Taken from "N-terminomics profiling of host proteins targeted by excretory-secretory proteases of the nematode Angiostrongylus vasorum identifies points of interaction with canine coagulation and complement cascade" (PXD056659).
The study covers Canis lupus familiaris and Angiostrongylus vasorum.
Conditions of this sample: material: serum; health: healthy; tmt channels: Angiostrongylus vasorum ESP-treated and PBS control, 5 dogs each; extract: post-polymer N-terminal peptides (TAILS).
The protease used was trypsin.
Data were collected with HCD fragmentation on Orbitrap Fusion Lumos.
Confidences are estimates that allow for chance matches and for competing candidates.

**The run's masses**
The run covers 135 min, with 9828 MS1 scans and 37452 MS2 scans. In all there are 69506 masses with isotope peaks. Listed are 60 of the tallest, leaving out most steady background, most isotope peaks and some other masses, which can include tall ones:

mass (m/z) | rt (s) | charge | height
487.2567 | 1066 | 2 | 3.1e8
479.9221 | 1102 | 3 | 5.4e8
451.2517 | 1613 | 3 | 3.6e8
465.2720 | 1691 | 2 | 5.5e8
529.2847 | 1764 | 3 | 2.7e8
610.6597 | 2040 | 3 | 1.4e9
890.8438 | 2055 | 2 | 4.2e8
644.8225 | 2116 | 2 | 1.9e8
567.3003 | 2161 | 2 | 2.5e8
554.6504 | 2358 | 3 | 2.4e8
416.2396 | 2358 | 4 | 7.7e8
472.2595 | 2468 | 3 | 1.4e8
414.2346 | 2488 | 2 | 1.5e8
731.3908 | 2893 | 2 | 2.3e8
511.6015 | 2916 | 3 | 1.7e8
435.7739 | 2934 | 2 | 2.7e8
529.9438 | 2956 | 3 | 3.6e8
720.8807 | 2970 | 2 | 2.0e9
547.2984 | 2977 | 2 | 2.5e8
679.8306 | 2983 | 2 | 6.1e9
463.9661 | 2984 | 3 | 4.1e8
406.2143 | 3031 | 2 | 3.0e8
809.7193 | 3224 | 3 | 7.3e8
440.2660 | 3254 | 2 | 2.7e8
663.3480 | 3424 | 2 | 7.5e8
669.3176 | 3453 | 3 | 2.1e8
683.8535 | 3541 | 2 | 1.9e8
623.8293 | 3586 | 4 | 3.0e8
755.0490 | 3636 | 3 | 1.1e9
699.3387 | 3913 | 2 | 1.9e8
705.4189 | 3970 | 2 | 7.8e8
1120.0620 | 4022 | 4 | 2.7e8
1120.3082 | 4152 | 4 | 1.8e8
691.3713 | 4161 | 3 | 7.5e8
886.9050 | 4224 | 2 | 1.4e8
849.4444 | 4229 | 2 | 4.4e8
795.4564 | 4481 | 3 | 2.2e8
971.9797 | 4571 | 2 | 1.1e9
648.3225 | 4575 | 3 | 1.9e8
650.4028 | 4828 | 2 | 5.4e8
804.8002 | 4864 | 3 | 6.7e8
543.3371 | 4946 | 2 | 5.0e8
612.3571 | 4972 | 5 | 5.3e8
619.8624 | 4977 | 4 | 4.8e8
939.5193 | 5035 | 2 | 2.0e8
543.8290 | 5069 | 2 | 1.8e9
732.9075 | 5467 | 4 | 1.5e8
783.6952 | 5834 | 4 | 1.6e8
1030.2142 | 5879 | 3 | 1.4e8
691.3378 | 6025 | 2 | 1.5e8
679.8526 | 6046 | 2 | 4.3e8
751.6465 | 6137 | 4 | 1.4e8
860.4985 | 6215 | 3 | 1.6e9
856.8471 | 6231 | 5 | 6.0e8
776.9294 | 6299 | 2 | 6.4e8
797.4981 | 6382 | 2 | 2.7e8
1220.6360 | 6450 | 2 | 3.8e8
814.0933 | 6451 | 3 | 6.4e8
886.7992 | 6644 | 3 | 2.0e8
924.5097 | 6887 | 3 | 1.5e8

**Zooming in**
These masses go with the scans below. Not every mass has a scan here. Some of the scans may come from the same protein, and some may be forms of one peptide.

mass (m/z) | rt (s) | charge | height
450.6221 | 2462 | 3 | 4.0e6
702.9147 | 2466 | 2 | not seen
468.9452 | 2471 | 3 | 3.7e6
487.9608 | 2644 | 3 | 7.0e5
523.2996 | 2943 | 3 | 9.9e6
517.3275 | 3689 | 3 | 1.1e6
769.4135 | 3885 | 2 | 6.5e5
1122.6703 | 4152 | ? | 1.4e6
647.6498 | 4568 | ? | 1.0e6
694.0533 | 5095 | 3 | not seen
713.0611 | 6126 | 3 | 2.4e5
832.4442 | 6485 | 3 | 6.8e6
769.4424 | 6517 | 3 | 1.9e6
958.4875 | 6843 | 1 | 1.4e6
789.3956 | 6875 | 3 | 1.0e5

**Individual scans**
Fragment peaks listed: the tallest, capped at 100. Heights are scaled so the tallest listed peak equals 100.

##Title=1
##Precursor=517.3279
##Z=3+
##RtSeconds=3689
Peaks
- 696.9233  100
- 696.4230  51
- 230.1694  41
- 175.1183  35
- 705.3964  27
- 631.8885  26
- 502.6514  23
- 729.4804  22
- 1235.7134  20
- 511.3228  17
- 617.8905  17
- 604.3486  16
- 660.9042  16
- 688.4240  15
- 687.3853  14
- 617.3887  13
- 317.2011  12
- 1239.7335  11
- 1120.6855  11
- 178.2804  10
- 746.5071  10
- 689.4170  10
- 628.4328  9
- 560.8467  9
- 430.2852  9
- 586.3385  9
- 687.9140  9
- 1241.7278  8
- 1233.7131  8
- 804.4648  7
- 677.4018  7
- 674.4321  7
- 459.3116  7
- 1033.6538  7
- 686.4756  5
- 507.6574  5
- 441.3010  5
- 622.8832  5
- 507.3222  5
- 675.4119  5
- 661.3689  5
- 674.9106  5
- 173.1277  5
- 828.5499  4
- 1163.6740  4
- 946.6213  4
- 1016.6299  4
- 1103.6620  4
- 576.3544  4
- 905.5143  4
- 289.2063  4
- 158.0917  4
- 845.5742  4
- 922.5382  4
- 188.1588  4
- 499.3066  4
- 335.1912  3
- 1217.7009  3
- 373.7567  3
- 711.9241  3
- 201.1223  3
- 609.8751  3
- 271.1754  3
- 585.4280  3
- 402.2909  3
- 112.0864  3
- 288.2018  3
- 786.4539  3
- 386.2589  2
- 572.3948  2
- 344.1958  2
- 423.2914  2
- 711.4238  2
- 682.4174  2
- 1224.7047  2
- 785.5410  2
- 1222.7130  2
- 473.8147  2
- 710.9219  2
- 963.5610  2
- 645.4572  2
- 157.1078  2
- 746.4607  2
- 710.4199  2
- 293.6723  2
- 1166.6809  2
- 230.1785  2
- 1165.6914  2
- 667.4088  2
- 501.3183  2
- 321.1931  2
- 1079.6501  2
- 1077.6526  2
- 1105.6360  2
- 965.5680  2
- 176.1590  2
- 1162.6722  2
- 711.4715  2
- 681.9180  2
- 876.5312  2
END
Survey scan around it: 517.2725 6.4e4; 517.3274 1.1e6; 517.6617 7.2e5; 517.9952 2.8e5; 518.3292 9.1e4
Peptide: [+229.1629]-SLSSTVTK[+229.1629]LR [high, 99%]
Source protein: Apolipoprotein A-I (APOA1, P02648, Canis lupus)
Ion assignments: [(175.1183, "y1"), (288.2018, "y2"), (645.4572, "y3"), (746.5071, "y4"), (373.7567, "y4^2"), (845.5742, "y5"), (423.2914, "y5^2"), (946.6213, "y6"), (473.8147, "y6^2"), (1033.6538, "y7"), (1120.6855, "y8"), (560.8467, "y8^2"), (617.3887, "y9^2"), (317.2011, "b1"), (430.2852, "b2"), (604.3486, "b4"), (705.3964, "b5"), (804.4648, "b6"), (905.5143, "b7"), (631.8885, "b8^2"), (688.4240, "b9^2"), (157.1078, "y1-H2O"), (158.0917, "y1-NH3"), (271.1754, "y2-NH3"), (628.4328, "y3-NH3"), (729.4804, "y4-NH3"), (828.5499, "y5-NH3"), (1016.6299, "y7-NH3"), (1103.6620, "y8-NH3"), (499.3066, "b3-H2O"), (586.3385, "b4-H2O"), (687.3853, "b5-H2O"), (786.4539, "b6-H2O"), (622.8832, "b8-H2O^2"), (289.2063, "a1"), (402.2909, "a2"), (576.3544, "a4"), (677.4018, "a5"), (511.3228, "parent-H2O^3"), (173.1277, "internal-LS-CO"), (201.1223, "internal-LS"), (441.3010, "internal-TK[+229.1629]-H2O"), (459.3116, "internal-TK[+229.1629]"), (572.3948, "internal-TK[+229.1629]L"), (112.0864, "immonium R-NH3"), (230.1694, "intact tag"), (617.8905, "y9^2+i")]

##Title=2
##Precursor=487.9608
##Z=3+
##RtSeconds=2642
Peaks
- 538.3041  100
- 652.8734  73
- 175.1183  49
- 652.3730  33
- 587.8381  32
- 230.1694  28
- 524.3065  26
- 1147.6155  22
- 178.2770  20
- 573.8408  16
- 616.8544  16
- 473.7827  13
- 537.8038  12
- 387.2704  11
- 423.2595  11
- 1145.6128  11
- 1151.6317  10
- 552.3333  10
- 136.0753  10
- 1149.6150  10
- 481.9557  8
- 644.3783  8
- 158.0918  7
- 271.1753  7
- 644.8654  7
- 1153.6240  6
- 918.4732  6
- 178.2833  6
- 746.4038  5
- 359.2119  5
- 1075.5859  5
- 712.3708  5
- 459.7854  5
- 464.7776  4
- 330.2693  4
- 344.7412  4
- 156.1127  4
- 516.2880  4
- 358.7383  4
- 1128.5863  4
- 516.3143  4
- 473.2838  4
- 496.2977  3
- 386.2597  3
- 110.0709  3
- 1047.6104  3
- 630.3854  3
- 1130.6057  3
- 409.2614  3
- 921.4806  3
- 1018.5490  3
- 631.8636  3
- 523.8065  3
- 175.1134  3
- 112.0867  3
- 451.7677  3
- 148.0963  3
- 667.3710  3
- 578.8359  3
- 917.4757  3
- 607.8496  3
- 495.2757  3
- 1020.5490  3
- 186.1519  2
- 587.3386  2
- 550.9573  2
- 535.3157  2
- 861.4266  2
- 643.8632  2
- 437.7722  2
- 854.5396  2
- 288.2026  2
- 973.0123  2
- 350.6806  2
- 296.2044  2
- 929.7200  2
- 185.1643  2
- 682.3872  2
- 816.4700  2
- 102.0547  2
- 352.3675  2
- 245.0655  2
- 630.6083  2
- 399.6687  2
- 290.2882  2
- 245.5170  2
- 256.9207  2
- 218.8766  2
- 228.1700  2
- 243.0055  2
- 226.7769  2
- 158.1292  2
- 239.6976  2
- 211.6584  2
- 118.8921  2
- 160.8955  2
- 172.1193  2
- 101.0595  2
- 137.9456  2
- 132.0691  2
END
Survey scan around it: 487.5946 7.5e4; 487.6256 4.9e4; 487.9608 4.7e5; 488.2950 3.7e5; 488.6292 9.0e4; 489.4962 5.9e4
Peptide: [+229.1629]-EK[+229.1629]ETEVLR [high, 99%]
Source protein: Apolipoprotein A-I (APOA1, P02648, Canis lupus)
Ion assignments: [(175.1183, "y1"), (288.2026, "y2"), (387.2704, "y3"), (516.3143, "y4"), (746.4038, "y6"), (552.3333, "y7^2"), (359.2119, "b1"), (358.7383, "b2^2"), (423.2595, "b3^2"), (473.7827, "b4^2"), (538.3041, "b5^2"), (587.8381, "b6^2"), (644.3783, "b7^2"), (158.0918, "y1-NH3"), (271.1753, "y2-NH3"), (464.7776, "b4-H2O^2"), (578.8359, "b6-H2O^2"), (481.9557, "parent-H2O^3"), (102.0547, "immonium E"), (112.0867, "immonium R-NH3"), (230.1694, "intact tag")]

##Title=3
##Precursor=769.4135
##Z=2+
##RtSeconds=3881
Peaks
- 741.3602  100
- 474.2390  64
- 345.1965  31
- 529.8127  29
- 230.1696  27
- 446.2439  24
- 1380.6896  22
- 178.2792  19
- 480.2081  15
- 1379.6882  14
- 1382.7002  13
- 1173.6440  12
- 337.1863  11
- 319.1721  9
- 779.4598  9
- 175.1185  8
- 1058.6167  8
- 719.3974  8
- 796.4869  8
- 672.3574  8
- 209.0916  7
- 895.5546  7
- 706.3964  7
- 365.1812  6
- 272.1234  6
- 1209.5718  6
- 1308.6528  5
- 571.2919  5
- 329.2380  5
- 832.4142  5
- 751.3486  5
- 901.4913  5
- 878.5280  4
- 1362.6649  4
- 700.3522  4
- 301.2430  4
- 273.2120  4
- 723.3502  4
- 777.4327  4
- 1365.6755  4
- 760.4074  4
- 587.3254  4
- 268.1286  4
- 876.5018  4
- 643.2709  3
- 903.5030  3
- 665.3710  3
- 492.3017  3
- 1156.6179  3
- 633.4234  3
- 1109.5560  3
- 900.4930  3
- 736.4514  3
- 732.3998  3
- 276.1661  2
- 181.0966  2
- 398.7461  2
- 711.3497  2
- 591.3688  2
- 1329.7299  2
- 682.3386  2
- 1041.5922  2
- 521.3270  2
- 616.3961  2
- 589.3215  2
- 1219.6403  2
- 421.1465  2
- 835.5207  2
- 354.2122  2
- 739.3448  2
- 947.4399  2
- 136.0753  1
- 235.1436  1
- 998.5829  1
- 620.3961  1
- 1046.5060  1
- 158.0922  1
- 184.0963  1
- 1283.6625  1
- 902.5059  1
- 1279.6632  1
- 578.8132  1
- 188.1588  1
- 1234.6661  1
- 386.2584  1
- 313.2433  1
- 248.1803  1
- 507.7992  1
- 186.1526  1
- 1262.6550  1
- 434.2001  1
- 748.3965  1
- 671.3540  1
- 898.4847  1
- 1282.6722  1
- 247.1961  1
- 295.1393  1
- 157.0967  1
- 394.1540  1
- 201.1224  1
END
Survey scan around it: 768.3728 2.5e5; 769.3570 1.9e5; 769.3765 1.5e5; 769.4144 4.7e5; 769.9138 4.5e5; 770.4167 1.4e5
Peptide: [+229.1629]-VYVDAVK[+100.0160]DSGR [low, 40%]; none of these [low, 60%]
Source protein: Apolipoprotein A-I (APOA1, P02648, Canis lupus), if the peptide is right
Ion assignments: [(175.1185, "y1"), (319.1721, "y3"), (434.2001, "y4"), (832.4142, "y7"), (947.4399, "y8"), (1046.5060, "y9"), (1209.5718, "y10"), (329.2380, "b1"), (492.3017, "b2"), (591.3688, "b3"), (706.3964, "b4"), (777.4327, "b5"), (876.5018, "b6"), (1219.6403, "b8"), (158.0922, "y1-NH3"), (301.2430, "a1"), (136.0753, "immonium Y"), (230.1696, "intact tag")]

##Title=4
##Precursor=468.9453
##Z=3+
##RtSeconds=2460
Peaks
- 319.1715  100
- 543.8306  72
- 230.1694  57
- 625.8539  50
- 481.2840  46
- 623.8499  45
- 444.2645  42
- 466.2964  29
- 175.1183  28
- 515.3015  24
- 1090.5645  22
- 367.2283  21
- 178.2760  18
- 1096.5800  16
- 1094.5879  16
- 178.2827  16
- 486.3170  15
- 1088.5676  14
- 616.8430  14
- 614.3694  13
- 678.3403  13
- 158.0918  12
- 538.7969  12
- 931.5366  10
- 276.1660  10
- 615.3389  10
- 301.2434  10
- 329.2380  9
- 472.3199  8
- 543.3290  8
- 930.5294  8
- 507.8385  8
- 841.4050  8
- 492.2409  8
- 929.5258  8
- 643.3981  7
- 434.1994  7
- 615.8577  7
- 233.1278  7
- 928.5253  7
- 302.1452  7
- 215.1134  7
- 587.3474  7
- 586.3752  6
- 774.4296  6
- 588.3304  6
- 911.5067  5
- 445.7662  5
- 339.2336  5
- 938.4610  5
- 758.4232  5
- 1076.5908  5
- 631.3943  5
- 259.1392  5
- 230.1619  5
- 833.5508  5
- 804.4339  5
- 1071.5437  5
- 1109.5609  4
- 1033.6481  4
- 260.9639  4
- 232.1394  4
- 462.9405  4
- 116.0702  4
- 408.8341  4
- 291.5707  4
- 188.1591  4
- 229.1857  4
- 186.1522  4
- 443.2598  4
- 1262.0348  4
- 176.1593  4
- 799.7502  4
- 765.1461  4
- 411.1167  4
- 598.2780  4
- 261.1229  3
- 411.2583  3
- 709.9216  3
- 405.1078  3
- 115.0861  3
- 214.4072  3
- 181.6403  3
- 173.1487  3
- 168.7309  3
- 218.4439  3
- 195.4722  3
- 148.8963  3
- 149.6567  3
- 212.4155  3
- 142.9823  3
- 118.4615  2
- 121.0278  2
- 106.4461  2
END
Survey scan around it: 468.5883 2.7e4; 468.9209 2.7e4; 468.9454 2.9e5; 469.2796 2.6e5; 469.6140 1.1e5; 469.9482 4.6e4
Peptide: [+229.1629]-VDAVK[+229.1629]DSGR [high, 99%]
Source protein: Apolipoprotein A-I (APOA1, P02648, Canis lupus)
Ion assignments: [(175.1183, "y1"), (232.1394, "y2"), (319.1715, "y3"), (434.1994, "y4"), (445.7662, "y6^2"), (481.2840, "y7^2"), (1076.5908, "y8"), (538.7969, "y8^2"), (329.2380, "b1"), (444.2645, "b2"), (515.3015, "b3"), (614.3694, "b4"), (486.3170, "b5^2"), (543.8306, "b6^2"), (587.3474, "b7^2"), (615.8577, "b8^2"), (158.0918, "y1-NH3"), (215.1134, "y2-NH3"), (302.1452, "y3-NH3"), (774.4296, "y5-NH3"), (301.2434, "a1"), (586.3752, "a4"), (462.9405, "parent-H2O^3"), (643.3981, "internal-DAVK[+229.1629]"), (230.1694, "intact tag")]

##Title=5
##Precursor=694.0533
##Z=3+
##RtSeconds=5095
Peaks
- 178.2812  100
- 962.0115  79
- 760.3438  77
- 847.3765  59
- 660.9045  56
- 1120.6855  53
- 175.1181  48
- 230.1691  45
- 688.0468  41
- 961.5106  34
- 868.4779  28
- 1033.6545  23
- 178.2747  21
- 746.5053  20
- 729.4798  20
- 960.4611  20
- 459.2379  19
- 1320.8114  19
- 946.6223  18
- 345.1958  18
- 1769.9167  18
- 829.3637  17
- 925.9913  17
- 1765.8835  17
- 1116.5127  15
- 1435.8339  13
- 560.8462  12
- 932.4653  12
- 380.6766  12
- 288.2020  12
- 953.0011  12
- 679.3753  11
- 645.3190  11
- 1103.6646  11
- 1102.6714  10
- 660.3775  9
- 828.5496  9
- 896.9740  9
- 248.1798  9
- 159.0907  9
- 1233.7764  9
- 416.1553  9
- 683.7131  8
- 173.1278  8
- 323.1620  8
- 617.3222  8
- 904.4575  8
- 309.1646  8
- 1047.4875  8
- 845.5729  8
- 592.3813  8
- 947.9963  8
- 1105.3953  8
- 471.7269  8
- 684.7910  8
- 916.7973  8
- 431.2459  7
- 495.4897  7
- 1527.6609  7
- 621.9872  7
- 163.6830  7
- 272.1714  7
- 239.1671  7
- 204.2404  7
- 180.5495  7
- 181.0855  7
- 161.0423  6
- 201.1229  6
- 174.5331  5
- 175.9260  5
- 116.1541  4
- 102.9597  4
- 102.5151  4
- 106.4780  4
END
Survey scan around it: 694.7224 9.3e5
Against scan 1, this peptide measures about 530.18 Da heavier. Shared peaks include scan 1's y1, y2, y4, y5, y6, y7, y8 and y8^2. Moved by the same mass, divided by the ion's charge: that scan's b1 to 847.3765 (b5 here), b2 to 960.4611 (b6 here), b8^2 to 896.9740 (b12^2 here).
Peptide: [+229.1629]-DNWDSLSSTVTK[+229.1629]LR [high, 99%]
Source protein: Apolipoprotein A-I (APOA1, P02648, Canis lupus)
Ion assignments: [(175.1181, "y1"), (288.2020, "y2"), (746.5053, "y4"), (845.5729, "y5"), (946.6223, "y6"), (1033.6545, "y7"), (1120.6855, "y8"), (560.8462, "y8^2"), (1233.7764, "y9"), (1320.8114, "y10"), (660.9045, "y10^2"), (1435.8339, "y11"), (868.4779, "y13^2"), (345.1958, "b1"), (459.2379, "b2"), (645.3190, "b3"), (760.3438, "b4"), (847.3765, "b5"), (960.4611, "b6"), (1047.4875, "b7"), (896.9740, "b12^2"), (729.4798, "y4-NH3"), (828.5496, "y5-NH3"), (1102.6714, "y8-H2O"), (1103.6646, "y8-NH3"), (829.3637, "b5-H2O"), (1116.5127, "b8-H2O"), (431.2459, "a2"), (617.3222, "a3"), (932.4653, "a6"), (688.0468, "parent-H2O^3"), (173.1278, "internal-SL-CO"), (201.1229, "internal-SL"), (416.1553, "internal-NWD"), (159.0907, "immonium W"), (230.1691, "intact tag")]

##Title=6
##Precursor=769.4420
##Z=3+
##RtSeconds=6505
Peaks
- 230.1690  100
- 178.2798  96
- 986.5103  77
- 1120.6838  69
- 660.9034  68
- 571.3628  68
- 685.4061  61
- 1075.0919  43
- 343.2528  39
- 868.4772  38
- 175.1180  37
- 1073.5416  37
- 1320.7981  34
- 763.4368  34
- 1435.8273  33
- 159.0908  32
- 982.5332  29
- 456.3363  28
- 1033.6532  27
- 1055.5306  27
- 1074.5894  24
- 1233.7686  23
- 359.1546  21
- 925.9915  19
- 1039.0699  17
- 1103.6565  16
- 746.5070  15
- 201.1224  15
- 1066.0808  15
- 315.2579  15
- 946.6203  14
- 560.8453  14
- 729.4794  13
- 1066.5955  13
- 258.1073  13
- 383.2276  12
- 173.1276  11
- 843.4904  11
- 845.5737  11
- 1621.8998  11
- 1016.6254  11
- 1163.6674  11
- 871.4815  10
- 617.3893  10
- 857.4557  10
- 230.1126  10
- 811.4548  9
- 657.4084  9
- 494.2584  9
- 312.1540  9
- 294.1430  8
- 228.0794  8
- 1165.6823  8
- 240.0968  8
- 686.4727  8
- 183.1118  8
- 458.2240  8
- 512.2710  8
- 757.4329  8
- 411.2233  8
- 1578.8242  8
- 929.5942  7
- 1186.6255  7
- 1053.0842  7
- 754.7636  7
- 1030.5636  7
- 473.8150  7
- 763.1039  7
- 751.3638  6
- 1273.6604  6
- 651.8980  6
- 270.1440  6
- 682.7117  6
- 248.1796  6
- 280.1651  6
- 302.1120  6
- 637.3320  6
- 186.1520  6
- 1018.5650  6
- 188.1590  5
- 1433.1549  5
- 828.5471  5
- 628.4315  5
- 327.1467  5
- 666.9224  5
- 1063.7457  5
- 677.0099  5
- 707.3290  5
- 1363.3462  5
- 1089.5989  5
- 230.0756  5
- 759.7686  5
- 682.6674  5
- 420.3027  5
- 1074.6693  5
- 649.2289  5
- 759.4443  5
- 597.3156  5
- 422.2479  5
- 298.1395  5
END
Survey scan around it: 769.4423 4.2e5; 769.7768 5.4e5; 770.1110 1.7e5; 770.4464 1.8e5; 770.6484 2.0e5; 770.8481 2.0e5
Against scan 5, the neutral mass is about 226.17 Da heavier. The peaks in common include that scan's y7, y8, y8^2, y9, y10, y10^2, y11 and y13^2. Moved by the same mass: scan 5's b1 to 571.3628 (b3 here), b2 to 685.4061 (b4 here), b3 to 871.4815 (b5 here), b4 to 986.5103 (b6 here), b5 to 1073.5416 (b7 here).
Peptide: [+229.1629]-LLDNWDSLSSTVTK[+229.1629]LR [high, 99%]
Source protein: Apolipoprotein A-I (APOA1, P02648, Canis lupus)
Ion assignments: [(175.1180, "y1"), (746.5070, "y4"), (845.5737, "y5"), (946.6203, "y6"), (473.8150, "y6^2"), (1033.6532, "y7"), (1120.6838, "y8"), (560.8453, "y8^2"), (1233.7686, "y9"), (617.3893, "y9^2"), (1320.7981, "y10"), (660.9034, "y10^2"), (1435.8273, "y11"), (1621.8998, "y12"), (811.4548, "y12^2"), (868.4772, "y13^2"), (925.9915, "y14^2"), (982.5332, "y15^2"), (343.2528, "b1"), (456.3363, "b2"), (571.3628, "b3"), (685.4061, "b4"), (871.4815, "b5"), (986.5103, "b6"), (1073.5416, "b7"), (1186.6255, "b8"), (1273.6604, "b9"), (1066.5955, "b15^2"), (628.4315, "y3-NH3"), (729.4794, "y4-NH3"), (828.5471, "y5-NH3"), (929.5942, "y6-NH3"), (1016.6254, "y7-NH3"), (1103.6565, "y8-NH3"), (651.8980, "y10-H2O^2"), (1055.5306, "b7-H2O"), (315.2579, "a1"), (657.4084, "a4"), (843.4904, "a5"), (763.4368, "parent-H2O^3"), (173.1276, "internal-SL-CO"), (183.1118, "internal-SL-H2O"), (201.1224, "internal-SL"), (230.0756, "internal-DN"), (302.1120, "internal-WD"), (159.0908, "immonium W"), (230.1690, "intact tag")]

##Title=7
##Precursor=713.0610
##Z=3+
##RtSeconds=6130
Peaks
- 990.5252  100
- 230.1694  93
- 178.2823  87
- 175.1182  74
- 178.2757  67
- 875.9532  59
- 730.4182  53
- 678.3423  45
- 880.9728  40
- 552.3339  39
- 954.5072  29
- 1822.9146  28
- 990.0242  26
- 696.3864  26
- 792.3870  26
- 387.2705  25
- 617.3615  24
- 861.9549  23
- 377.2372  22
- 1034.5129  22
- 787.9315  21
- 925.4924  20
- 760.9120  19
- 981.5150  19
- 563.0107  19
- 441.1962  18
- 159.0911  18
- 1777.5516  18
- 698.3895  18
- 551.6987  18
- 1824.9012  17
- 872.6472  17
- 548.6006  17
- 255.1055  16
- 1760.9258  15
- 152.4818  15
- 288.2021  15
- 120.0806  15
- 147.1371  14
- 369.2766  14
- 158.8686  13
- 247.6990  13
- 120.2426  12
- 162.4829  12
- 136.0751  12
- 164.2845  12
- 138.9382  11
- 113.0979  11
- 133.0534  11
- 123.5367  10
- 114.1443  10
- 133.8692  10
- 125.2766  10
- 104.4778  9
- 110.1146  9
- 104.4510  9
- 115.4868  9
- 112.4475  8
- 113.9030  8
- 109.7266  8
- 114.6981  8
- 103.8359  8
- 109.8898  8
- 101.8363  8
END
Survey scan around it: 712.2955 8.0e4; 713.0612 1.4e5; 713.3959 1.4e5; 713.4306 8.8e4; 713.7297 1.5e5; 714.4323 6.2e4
Against scan 2, this peptide measures about 675.30 Da heavier. Recurring here: that scan's y1, y2, y3 and y7^2. Shifted by that mass, divided by the ion's charge: that scan's b1 to 1034.5129 (b6 here), b2^2 to 696.3864 (b7^2 here), b3^2 to 760.9120 (b8^2 here), b5^2 to 875.9532 (b10^2 here), b6^2 to 925.4924 (b11^2 here).
Peptide: [+229.1629]-FWDNLEK[+229.1629]ETEVLR [high, 99%]
Source protein: Apolipoprotein A-I (APOA1, P02648, Canis lupus)
Ion assignments: [(175.1182, "y1"), (288.2021, "y2"), (387.2705, "y3"), (617.3615, "y5"), (552.3339, "y7^2"), (730.4182, "y10^2"), (787.9315, "y11^2"), (1760.9258, "y12"), (880.9728, "y12^2"), (377.2372, "b1"), (678.3423, "b3"), (792.3870, "b4"), (1034.5129, "b6"), (696.3864, "b7^2"), (760.9120, "b8^2"), (875.9532, "b10^2"), (925.4924, "b11^2"), (120.0806, "immonium F"), (159.0911, "immonium W"), (230.1694, "intact tag")]

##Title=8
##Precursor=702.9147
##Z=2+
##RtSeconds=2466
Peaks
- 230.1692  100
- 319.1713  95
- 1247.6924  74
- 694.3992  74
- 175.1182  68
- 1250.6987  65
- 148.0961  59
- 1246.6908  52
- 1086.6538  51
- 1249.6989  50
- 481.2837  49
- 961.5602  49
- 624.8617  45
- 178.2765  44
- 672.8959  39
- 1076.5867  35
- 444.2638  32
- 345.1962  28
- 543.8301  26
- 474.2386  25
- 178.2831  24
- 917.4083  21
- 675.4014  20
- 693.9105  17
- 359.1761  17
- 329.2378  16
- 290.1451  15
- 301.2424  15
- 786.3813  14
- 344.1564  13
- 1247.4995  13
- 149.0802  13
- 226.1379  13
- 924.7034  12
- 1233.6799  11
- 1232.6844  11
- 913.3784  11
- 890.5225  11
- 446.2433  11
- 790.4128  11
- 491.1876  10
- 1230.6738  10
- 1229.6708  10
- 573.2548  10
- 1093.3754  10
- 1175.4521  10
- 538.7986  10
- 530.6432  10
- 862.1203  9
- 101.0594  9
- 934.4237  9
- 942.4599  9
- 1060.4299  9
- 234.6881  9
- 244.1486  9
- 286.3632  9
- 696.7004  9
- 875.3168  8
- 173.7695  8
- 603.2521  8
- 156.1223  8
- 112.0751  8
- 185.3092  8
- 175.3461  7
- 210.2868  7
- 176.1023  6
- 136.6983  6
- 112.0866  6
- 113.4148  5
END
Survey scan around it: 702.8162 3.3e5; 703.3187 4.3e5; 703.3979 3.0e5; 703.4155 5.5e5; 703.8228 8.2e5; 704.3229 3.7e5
Same neutral mass as scan 4, at another charge and at about the same time. Shared peaks include scan 4's b1, b2, b6^2, y1, y3, y7^2, y8 and y8^2.
Peptide: [+229.1629]-VDAVK[+229.1629]DSGR [fairly high, 95%]
Source protein: Apolipoprotein A-I (APOA1, P02648, Canis lupus)
Ion assignments: [(175.1182, "y1"), (319.1713, "y3"), (890.5225, "y6"), (961.5602, "y7"), (481.2837, "y7^2"), (1076.5867, "y8"), (538.7986, "y8^2"), (329.2378, "b1"), (444.2638, "b2"), (1086.6538, "b6"), (543.8301, "b6^2"), (301.2424, "a1"), (693.9105, "parent-H2O^2"), (694.3992, "parent-NH3^2"), (112.0866, "immonium R-NH3"), (230.1692, "intact tag")]

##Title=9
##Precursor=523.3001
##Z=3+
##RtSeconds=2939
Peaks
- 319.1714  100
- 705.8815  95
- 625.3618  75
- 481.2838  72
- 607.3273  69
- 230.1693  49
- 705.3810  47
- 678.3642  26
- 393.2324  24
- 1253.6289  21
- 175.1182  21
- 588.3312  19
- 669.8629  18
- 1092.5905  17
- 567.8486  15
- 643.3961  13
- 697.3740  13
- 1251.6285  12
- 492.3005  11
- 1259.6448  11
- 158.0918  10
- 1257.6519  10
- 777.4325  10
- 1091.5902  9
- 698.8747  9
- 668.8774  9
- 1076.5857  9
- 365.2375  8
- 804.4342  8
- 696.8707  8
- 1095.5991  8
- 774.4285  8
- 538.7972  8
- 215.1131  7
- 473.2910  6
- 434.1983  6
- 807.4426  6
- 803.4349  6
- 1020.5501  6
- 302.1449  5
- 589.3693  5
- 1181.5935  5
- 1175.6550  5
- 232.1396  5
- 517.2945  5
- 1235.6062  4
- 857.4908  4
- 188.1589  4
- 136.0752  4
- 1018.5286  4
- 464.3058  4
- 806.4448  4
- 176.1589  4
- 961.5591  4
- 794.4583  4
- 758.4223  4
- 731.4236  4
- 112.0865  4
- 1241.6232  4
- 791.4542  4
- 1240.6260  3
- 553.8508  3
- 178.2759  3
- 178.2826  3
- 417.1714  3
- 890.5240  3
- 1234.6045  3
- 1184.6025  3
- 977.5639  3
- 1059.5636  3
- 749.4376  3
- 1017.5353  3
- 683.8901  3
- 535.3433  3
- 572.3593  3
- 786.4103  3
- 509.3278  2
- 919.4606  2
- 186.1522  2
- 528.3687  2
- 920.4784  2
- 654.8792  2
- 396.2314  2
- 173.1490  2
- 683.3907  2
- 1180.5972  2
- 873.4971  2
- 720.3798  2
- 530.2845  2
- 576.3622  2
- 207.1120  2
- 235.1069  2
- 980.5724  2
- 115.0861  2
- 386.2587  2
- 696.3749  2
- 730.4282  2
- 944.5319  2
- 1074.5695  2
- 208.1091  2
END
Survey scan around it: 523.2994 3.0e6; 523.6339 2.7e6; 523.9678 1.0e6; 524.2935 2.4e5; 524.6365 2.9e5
Relative to scan 8, the neutral mass is about 163.06 Da heavier. The peaks in common include that scan's y1, y3, y6, y7, y7^2, y8 and y8^2. Shifted by that mass, divided by the ion's charge: that scan's b1 to 492.3005 (b2 here), b2 to 607.3273 (b3 here), b6^2 to 625.3618 (b7^2 here).
Peptide: [+229.1629]-YVDAVK[+229.1629]DSGR [high, 99%]
Source protein: Apolipoprotein A-I (APOA1, P02648, Canis lupus)
Ion assignments: [(175.1182, "y1"), (232.1396, "y2"), (319.1714, "y3"), (434.1983, "y4"), (791.4542, "y5"), (396.2314, "y5^2"), (890.5240, "y6"), (961.5591, "y7"), (481.2838, "y7^2"), (1076.5857, "y8"), (538.7972, "y8^2"), (1175.6550, "y9"), (588.3312, "y9^2"), (393.2324, "b1"), (492.3005, "b2"), (607.3273, "b3"), (678.3642, "b4"), (777.4325, "b5"), (567.8486, "b6^2"), (625.3618, "b7^2"), (668.8774, "b8^2"), (158.0918, "y1-NH3"), (215.1131, "y2-NH3"), (302.1449, "y3-NH3"), (417.1714, "y4-NH3"), (774.4285, "y5-NH3"), (873.4971, "y6-NH3"), (944.5319, "y7-NH3"), (1059.5636, "y8-NH3"), (530.2845, "y8-NH3^2"), (365.2375, "a1"), (464.3058, "a2"), (749.4376, "a5"), (517.2945, "parent-H2O^3"), (473.2910, "internal-K[+229.1629]D"), (528.3687, "internal-AVK[+229.1629]"), (572.3593, "internal-VK[+229.1629]D"), (643.3961, "internal-DAVK[+229.1629]"), (112.0865, "immonium R-NH3"), (136.0752, "immonium Y"), (230.1693, "intact tag")]

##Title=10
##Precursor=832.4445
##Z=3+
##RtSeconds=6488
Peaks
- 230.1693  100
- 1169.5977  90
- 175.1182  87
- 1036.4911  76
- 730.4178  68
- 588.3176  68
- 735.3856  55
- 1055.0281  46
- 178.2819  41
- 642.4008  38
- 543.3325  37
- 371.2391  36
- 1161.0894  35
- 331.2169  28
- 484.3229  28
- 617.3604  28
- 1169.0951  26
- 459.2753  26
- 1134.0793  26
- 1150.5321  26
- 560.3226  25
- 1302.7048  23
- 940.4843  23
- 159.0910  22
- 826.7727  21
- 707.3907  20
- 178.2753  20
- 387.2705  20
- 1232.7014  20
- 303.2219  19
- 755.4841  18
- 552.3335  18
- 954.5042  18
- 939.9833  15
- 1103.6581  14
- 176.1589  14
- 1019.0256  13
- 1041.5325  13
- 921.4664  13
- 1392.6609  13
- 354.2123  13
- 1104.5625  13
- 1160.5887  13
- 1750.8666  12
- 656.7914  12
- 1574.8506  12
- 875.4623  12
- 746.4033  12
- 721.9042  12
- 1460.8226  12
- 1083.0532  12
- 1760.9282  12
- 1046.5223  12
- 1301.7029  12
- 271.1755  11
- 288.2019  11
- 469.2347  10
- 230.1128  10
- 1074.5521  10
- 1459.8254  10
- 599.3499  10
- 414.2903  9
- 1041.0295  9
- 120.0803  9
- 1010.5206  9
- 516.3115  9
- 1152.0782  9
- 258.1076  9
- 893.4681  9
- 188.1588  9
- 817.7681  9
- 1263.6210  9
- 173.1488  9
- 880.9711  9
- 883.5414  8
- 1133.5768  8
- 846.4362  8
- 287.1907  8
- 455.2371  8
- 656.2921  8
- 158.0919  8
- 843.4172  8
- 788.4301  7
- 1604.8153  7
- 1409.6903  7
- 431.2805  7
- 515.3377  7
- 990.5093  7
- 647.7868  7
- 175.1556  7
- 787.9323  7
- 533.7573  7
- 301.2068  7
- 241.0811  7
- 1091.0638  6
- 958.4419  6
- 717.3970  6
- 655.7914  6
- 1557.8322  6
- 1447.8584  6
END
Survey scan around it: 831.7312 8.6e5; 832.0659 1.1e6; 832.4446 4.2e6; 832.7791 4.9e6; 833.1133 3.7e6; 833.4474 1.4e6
Against scan 7, this peptide measures about 358.15 Da heavier. Shared peaks include that scan's y2, y3, y5, y7^2, y10^2, y11^2, y12 and y12^2. Moved by the same mass, divided by the ion's charge: scan 7's b1 to 735.3856 (b4 here), b3 to 1036.4911 (b6 here), b4 to 1150.5321 (b7 here), b6 to 1392.6609 (b9 here), b7^2 to 875.4623 (b10^2 here).
Peptide: [+229.1629]-TQEFWDNLEK[+229.1629]ETEVLR [high, 99%]
Source protein: Apolipoprotein A-I (APOA1, P02648, Canis lupus)
Ion assignments: [(175.1182, "y1"), (288.2019, "y2"), (387.2705, "y3"), (516.3115, "y4"), (617.3604, "y5"), (746.4033, "y6"), (1103.6581, "y7"), (552.3335, "y7^2"), (1232.7014, "y8"), (1459.8254, "y10"), (730.4178, "y10^2"), (1574.8506, "y11"), (787.9323, "y11^2"), (1760.9282, "y12"), (880.9711, "y12^2"), (954.5042, "y13^2"), (1019.0256, "y14^2"), (1083.0532, "y15^2"), (331.2169, "b1"), (459.2753, "b2"), (588.3176, "b3"), (735.3856, "b4"), (921.4664, "b5"), (1036.4911, "b6"), (1150.5321, "b7"), (1263.6210, "b8"), (1392.6609, "b9"), (875.4623, "b10^2"), (939.9833, "b11^2"), (990.5093, "b12^2"), (1055.0281, "b13^2"), (1104.5625, "b14^2"), (158.0919, "y1-NH3"), (271.1755, "y2-NH3"), (599.3499, "y5-H2O"), (543.3325, "y7-H2O^2"), (721.9042, "y10-NH3^2"), (1557.8322, "y11-NH3"), (1010.5206, "y14-NH3^2"), (1046.5223, "b13-NH3^2"), (303.2219, "a1"), (431.2805, "a2"), (560.3226, "a3"), (707.3907, "a4"), (893.4681, "a5"), (826.7727, "parent-NH3^3"), (230.1128, "internal-QE-CO"), (258.1076, "internal-QE"), (717.3970, "internal-EK[+229.1629]ET"), (120.0803, "immonium F"), (159.0910, "immonium W"), (230.1693, "intact tag"), (788.4301, "y11^2+i"), (940.4843, "b11^2+i"), (1460.8226, "y10+i")]

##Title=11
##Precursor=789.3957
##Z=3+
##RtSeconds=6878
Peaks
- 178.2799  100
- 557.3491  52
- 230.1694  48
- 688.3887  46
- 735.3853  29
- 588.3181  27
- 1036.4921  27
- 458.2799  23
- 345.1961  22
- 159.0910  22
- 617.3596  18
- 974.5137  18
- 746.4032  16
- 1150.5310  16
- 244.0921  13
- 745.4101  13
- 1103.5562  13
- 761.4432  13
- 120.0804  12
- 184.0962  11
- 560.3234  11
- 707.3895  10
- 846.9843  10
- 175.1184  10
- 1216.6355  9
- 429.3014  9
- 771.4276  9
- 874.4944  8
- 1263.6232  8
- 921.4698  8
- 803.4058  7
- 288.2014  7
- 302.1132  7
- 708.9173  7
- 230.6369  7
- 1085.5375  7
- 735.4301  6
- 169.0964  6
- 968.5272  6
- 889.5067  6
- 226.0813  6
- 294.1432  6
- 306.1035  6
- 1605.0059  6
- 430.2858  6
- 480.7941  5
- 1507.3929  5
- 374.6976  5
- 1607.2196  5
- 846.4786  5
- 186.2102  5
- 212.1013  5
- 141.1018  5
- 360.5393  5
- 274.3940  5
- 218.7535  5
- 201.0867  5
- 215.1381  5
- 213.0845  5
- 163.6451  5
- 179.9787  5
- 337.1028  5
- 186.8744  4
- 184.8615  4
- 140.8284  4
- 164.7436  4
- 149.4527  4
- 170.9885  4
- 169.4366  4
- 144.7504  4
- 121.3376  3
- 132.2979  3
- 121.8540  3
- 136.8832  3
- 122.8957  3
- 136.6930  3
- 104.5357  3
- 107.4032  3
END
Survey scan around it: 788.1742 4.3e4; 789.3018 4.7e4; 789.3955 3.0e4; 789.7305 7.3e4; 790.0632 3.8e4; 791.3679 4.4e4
Against scan 10, the neutral mass is about 129.15 Da lighter. Shared peaks include scan 10's b5, b6, b7, b8, y1, y2, y5 and y6. Shifted by that mass: scan 10's y7 to 974.5137, y8 to 1103.5562.
Peptide: [+229.1629]-TQEFWDNLEK[+100.0160]ETEVLR [fairly high, 90%]
Source protein: Apolipoprotein A-I (APOA1, P02648, Canis lupus)
Ion assignments: [(175.1184, "y1"), (288.2014, "y2"), (617.3596, "y5"), (746.4032, "y6"), (974.5137, "y7"), (1103.5562, "y8"), (1216.6355, "y9"), (588.3181, "b3"), (735.3853, "b4"), (921.4698, "b5"), (1036.4921, "b6"), (1150.5310, "b7"), (1263.6232, "b8"), (1085.5375, "y8-H2O"), (560.3234, "a3"), (707.3895, "a4"), (120.0804, "immonium F"), (159.0910, "immonium W"), (230.1694, "intact tag")]

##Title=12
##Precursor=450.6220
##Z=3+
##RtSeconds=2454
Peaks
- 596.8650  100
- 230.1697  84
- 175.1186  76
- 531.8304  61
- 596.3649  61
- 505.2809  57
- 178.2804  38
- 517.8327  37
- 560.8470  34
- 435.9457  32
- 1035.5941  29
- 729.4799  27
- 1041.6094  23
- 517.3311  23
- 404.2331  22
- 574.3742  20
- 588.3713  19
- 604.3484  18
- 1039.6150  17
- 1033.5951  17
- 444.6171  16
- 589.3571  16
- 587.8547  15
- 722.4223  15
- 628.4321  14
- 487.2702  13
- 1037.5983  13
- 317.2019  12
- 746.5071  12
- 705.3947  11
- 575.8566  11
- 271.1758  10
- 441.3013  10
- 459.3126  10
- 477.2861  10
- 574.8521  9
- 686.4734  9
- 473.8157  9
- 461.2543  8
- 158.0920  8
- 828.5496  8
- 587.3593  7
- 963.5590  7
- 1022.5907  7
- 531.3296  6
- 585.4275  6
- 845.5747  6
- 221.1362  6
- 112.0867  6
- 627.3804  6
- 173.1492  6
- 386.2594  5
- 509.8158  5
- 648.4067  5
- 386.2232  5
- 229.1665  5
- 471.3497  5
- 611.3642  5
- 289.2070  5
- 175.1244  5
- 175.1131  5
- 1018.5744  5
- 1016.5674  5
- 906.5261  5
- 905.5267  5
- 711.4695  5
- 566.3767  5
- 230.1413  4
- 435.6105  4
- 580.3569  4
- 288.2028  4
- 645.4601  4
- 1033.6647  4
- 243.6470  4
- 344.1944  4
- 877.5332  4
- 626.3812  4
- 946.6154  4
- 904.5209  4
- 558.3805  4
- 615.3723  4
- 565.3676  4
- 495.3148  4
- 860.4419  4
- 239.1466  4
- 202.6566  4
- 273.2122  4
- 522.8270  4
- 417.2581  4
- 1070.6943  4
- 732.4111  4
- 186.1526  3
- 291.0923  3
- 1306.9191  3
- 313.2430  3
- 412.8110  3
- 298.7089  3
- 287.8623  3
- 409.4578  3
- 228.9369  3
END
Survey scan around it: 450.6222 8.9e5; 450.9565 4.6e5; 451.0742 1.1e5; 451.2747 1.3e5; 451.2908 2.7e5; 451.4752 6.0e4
Relative to scan 1, the neutral mass is about 200.12 Da lighter. Shared peaks include scan 1's b1, y1, y2, y3, y4, y5, y6 and y6^2. Moved by the same mass, divided by the ion's charge: that scan's b4 to 404.2331 (b2 here), b5 to 505.2809 (b3 here), b6 to 604.3484 (b4 here), b7 to 705.3947 (b5 here), b8^2 to 531.8304 (b6^2 here).
Peptide: [+229.1629]-SSTVTK[+229.1629]LR [high, 99%]
Source protein: Apolipoprotein A-I (APOA1, P02648, Canis lupus)
Ion assignments: [(175.1186, "y1"), (288.2028, "y2"), (645.4601, "y3"), (746.5071, "y4"), (845.5747, "y5"), (946.6154, "y6"), (473.8157, "y6^2"), (517.3311, "y7^2"), (317.2019, "b1"), (404.2331, "b2"), (505.2809, "b3"), (604.3484, "b4"), (705.3947, "b5"), (531.8304, "b6^2"), (588.3713, "b7^2"), (158.0920, "y1-NH3"), (271.1758, "y2-NH3"), (628.4321, "y3-NH3"), (729.4799, "y4-NH3"), (828.5496, "y5-NH3"), (386.2232, "b2-H2O"), (487.2702, "b3-H2O"), (522.8270, "b6-H2O^2"), (289.2070, "a1"), (477.2861, "a3"), (444.6171, "parent-H2O^3"), (558.3805, "internal-VTK[+229.1629]"), (112.0867, "immonium R-NH3"), (230.1697, "intact tag")]

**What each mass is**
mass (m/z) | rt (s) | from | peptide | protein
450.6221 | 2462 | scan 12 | [+229.1629]-SSTVTK[+229.1629]LR | APOA1
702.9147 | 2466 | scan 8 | [+229.1629]-VDAVK[+229.1629]DSGR | APOA1
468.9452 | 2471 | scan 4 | [+229.1629]-VDAVK[+229.1629]DSGR | APOA1
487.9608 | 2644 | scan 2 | [+229.1629]-EK[+229.1629]ETEVLR | APOA1
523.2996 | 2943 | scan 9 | [+229.1629]-YVDAVK[+229.1629]DSGR | APOA1
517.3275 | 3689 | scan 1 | [+229.1629]-SLSSTVTK[+229.1629]LR | APOA1
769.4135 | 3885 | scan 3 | [+229.1629]-VYVDAVK[+100.0160]DSGR (only a guess) | APOA1, if the peptide is right
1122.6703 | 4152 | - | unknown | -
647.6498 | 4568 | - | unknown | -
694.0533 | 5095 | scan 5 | [+229.1629]-DNWDSLSSTVTK[+229.1629]LR | APOA1
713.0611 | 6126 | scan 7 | [+229.1629]-FWDNLEK[+229.1629]ETEVLR | APOA1
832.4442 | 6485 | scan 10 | [+229.1629]-TQEFWDNLEK[+229.1629]ETEVLR | APOA1
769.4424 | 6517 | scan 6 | [+229.1629]-LLDNWDSLSSTVTK[+229.1629]LR | APOA1
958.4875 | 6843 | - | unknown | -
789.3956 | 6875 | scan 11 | [+229.1629]-TQEFWDNLEK[+100.0160]ETEVLR | APOA1

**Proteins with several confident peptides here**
- Scans 1, 2, 4, 5, 6, 7, 8, 9, 10, 11 and 12: 9 peptides of Apolipoprotein A-I (APOA1, P02648, Canis lupus). These scans cover residues 41-50, 69-84 and 91-106 of its 266 residues. Scan 3 may belong here too.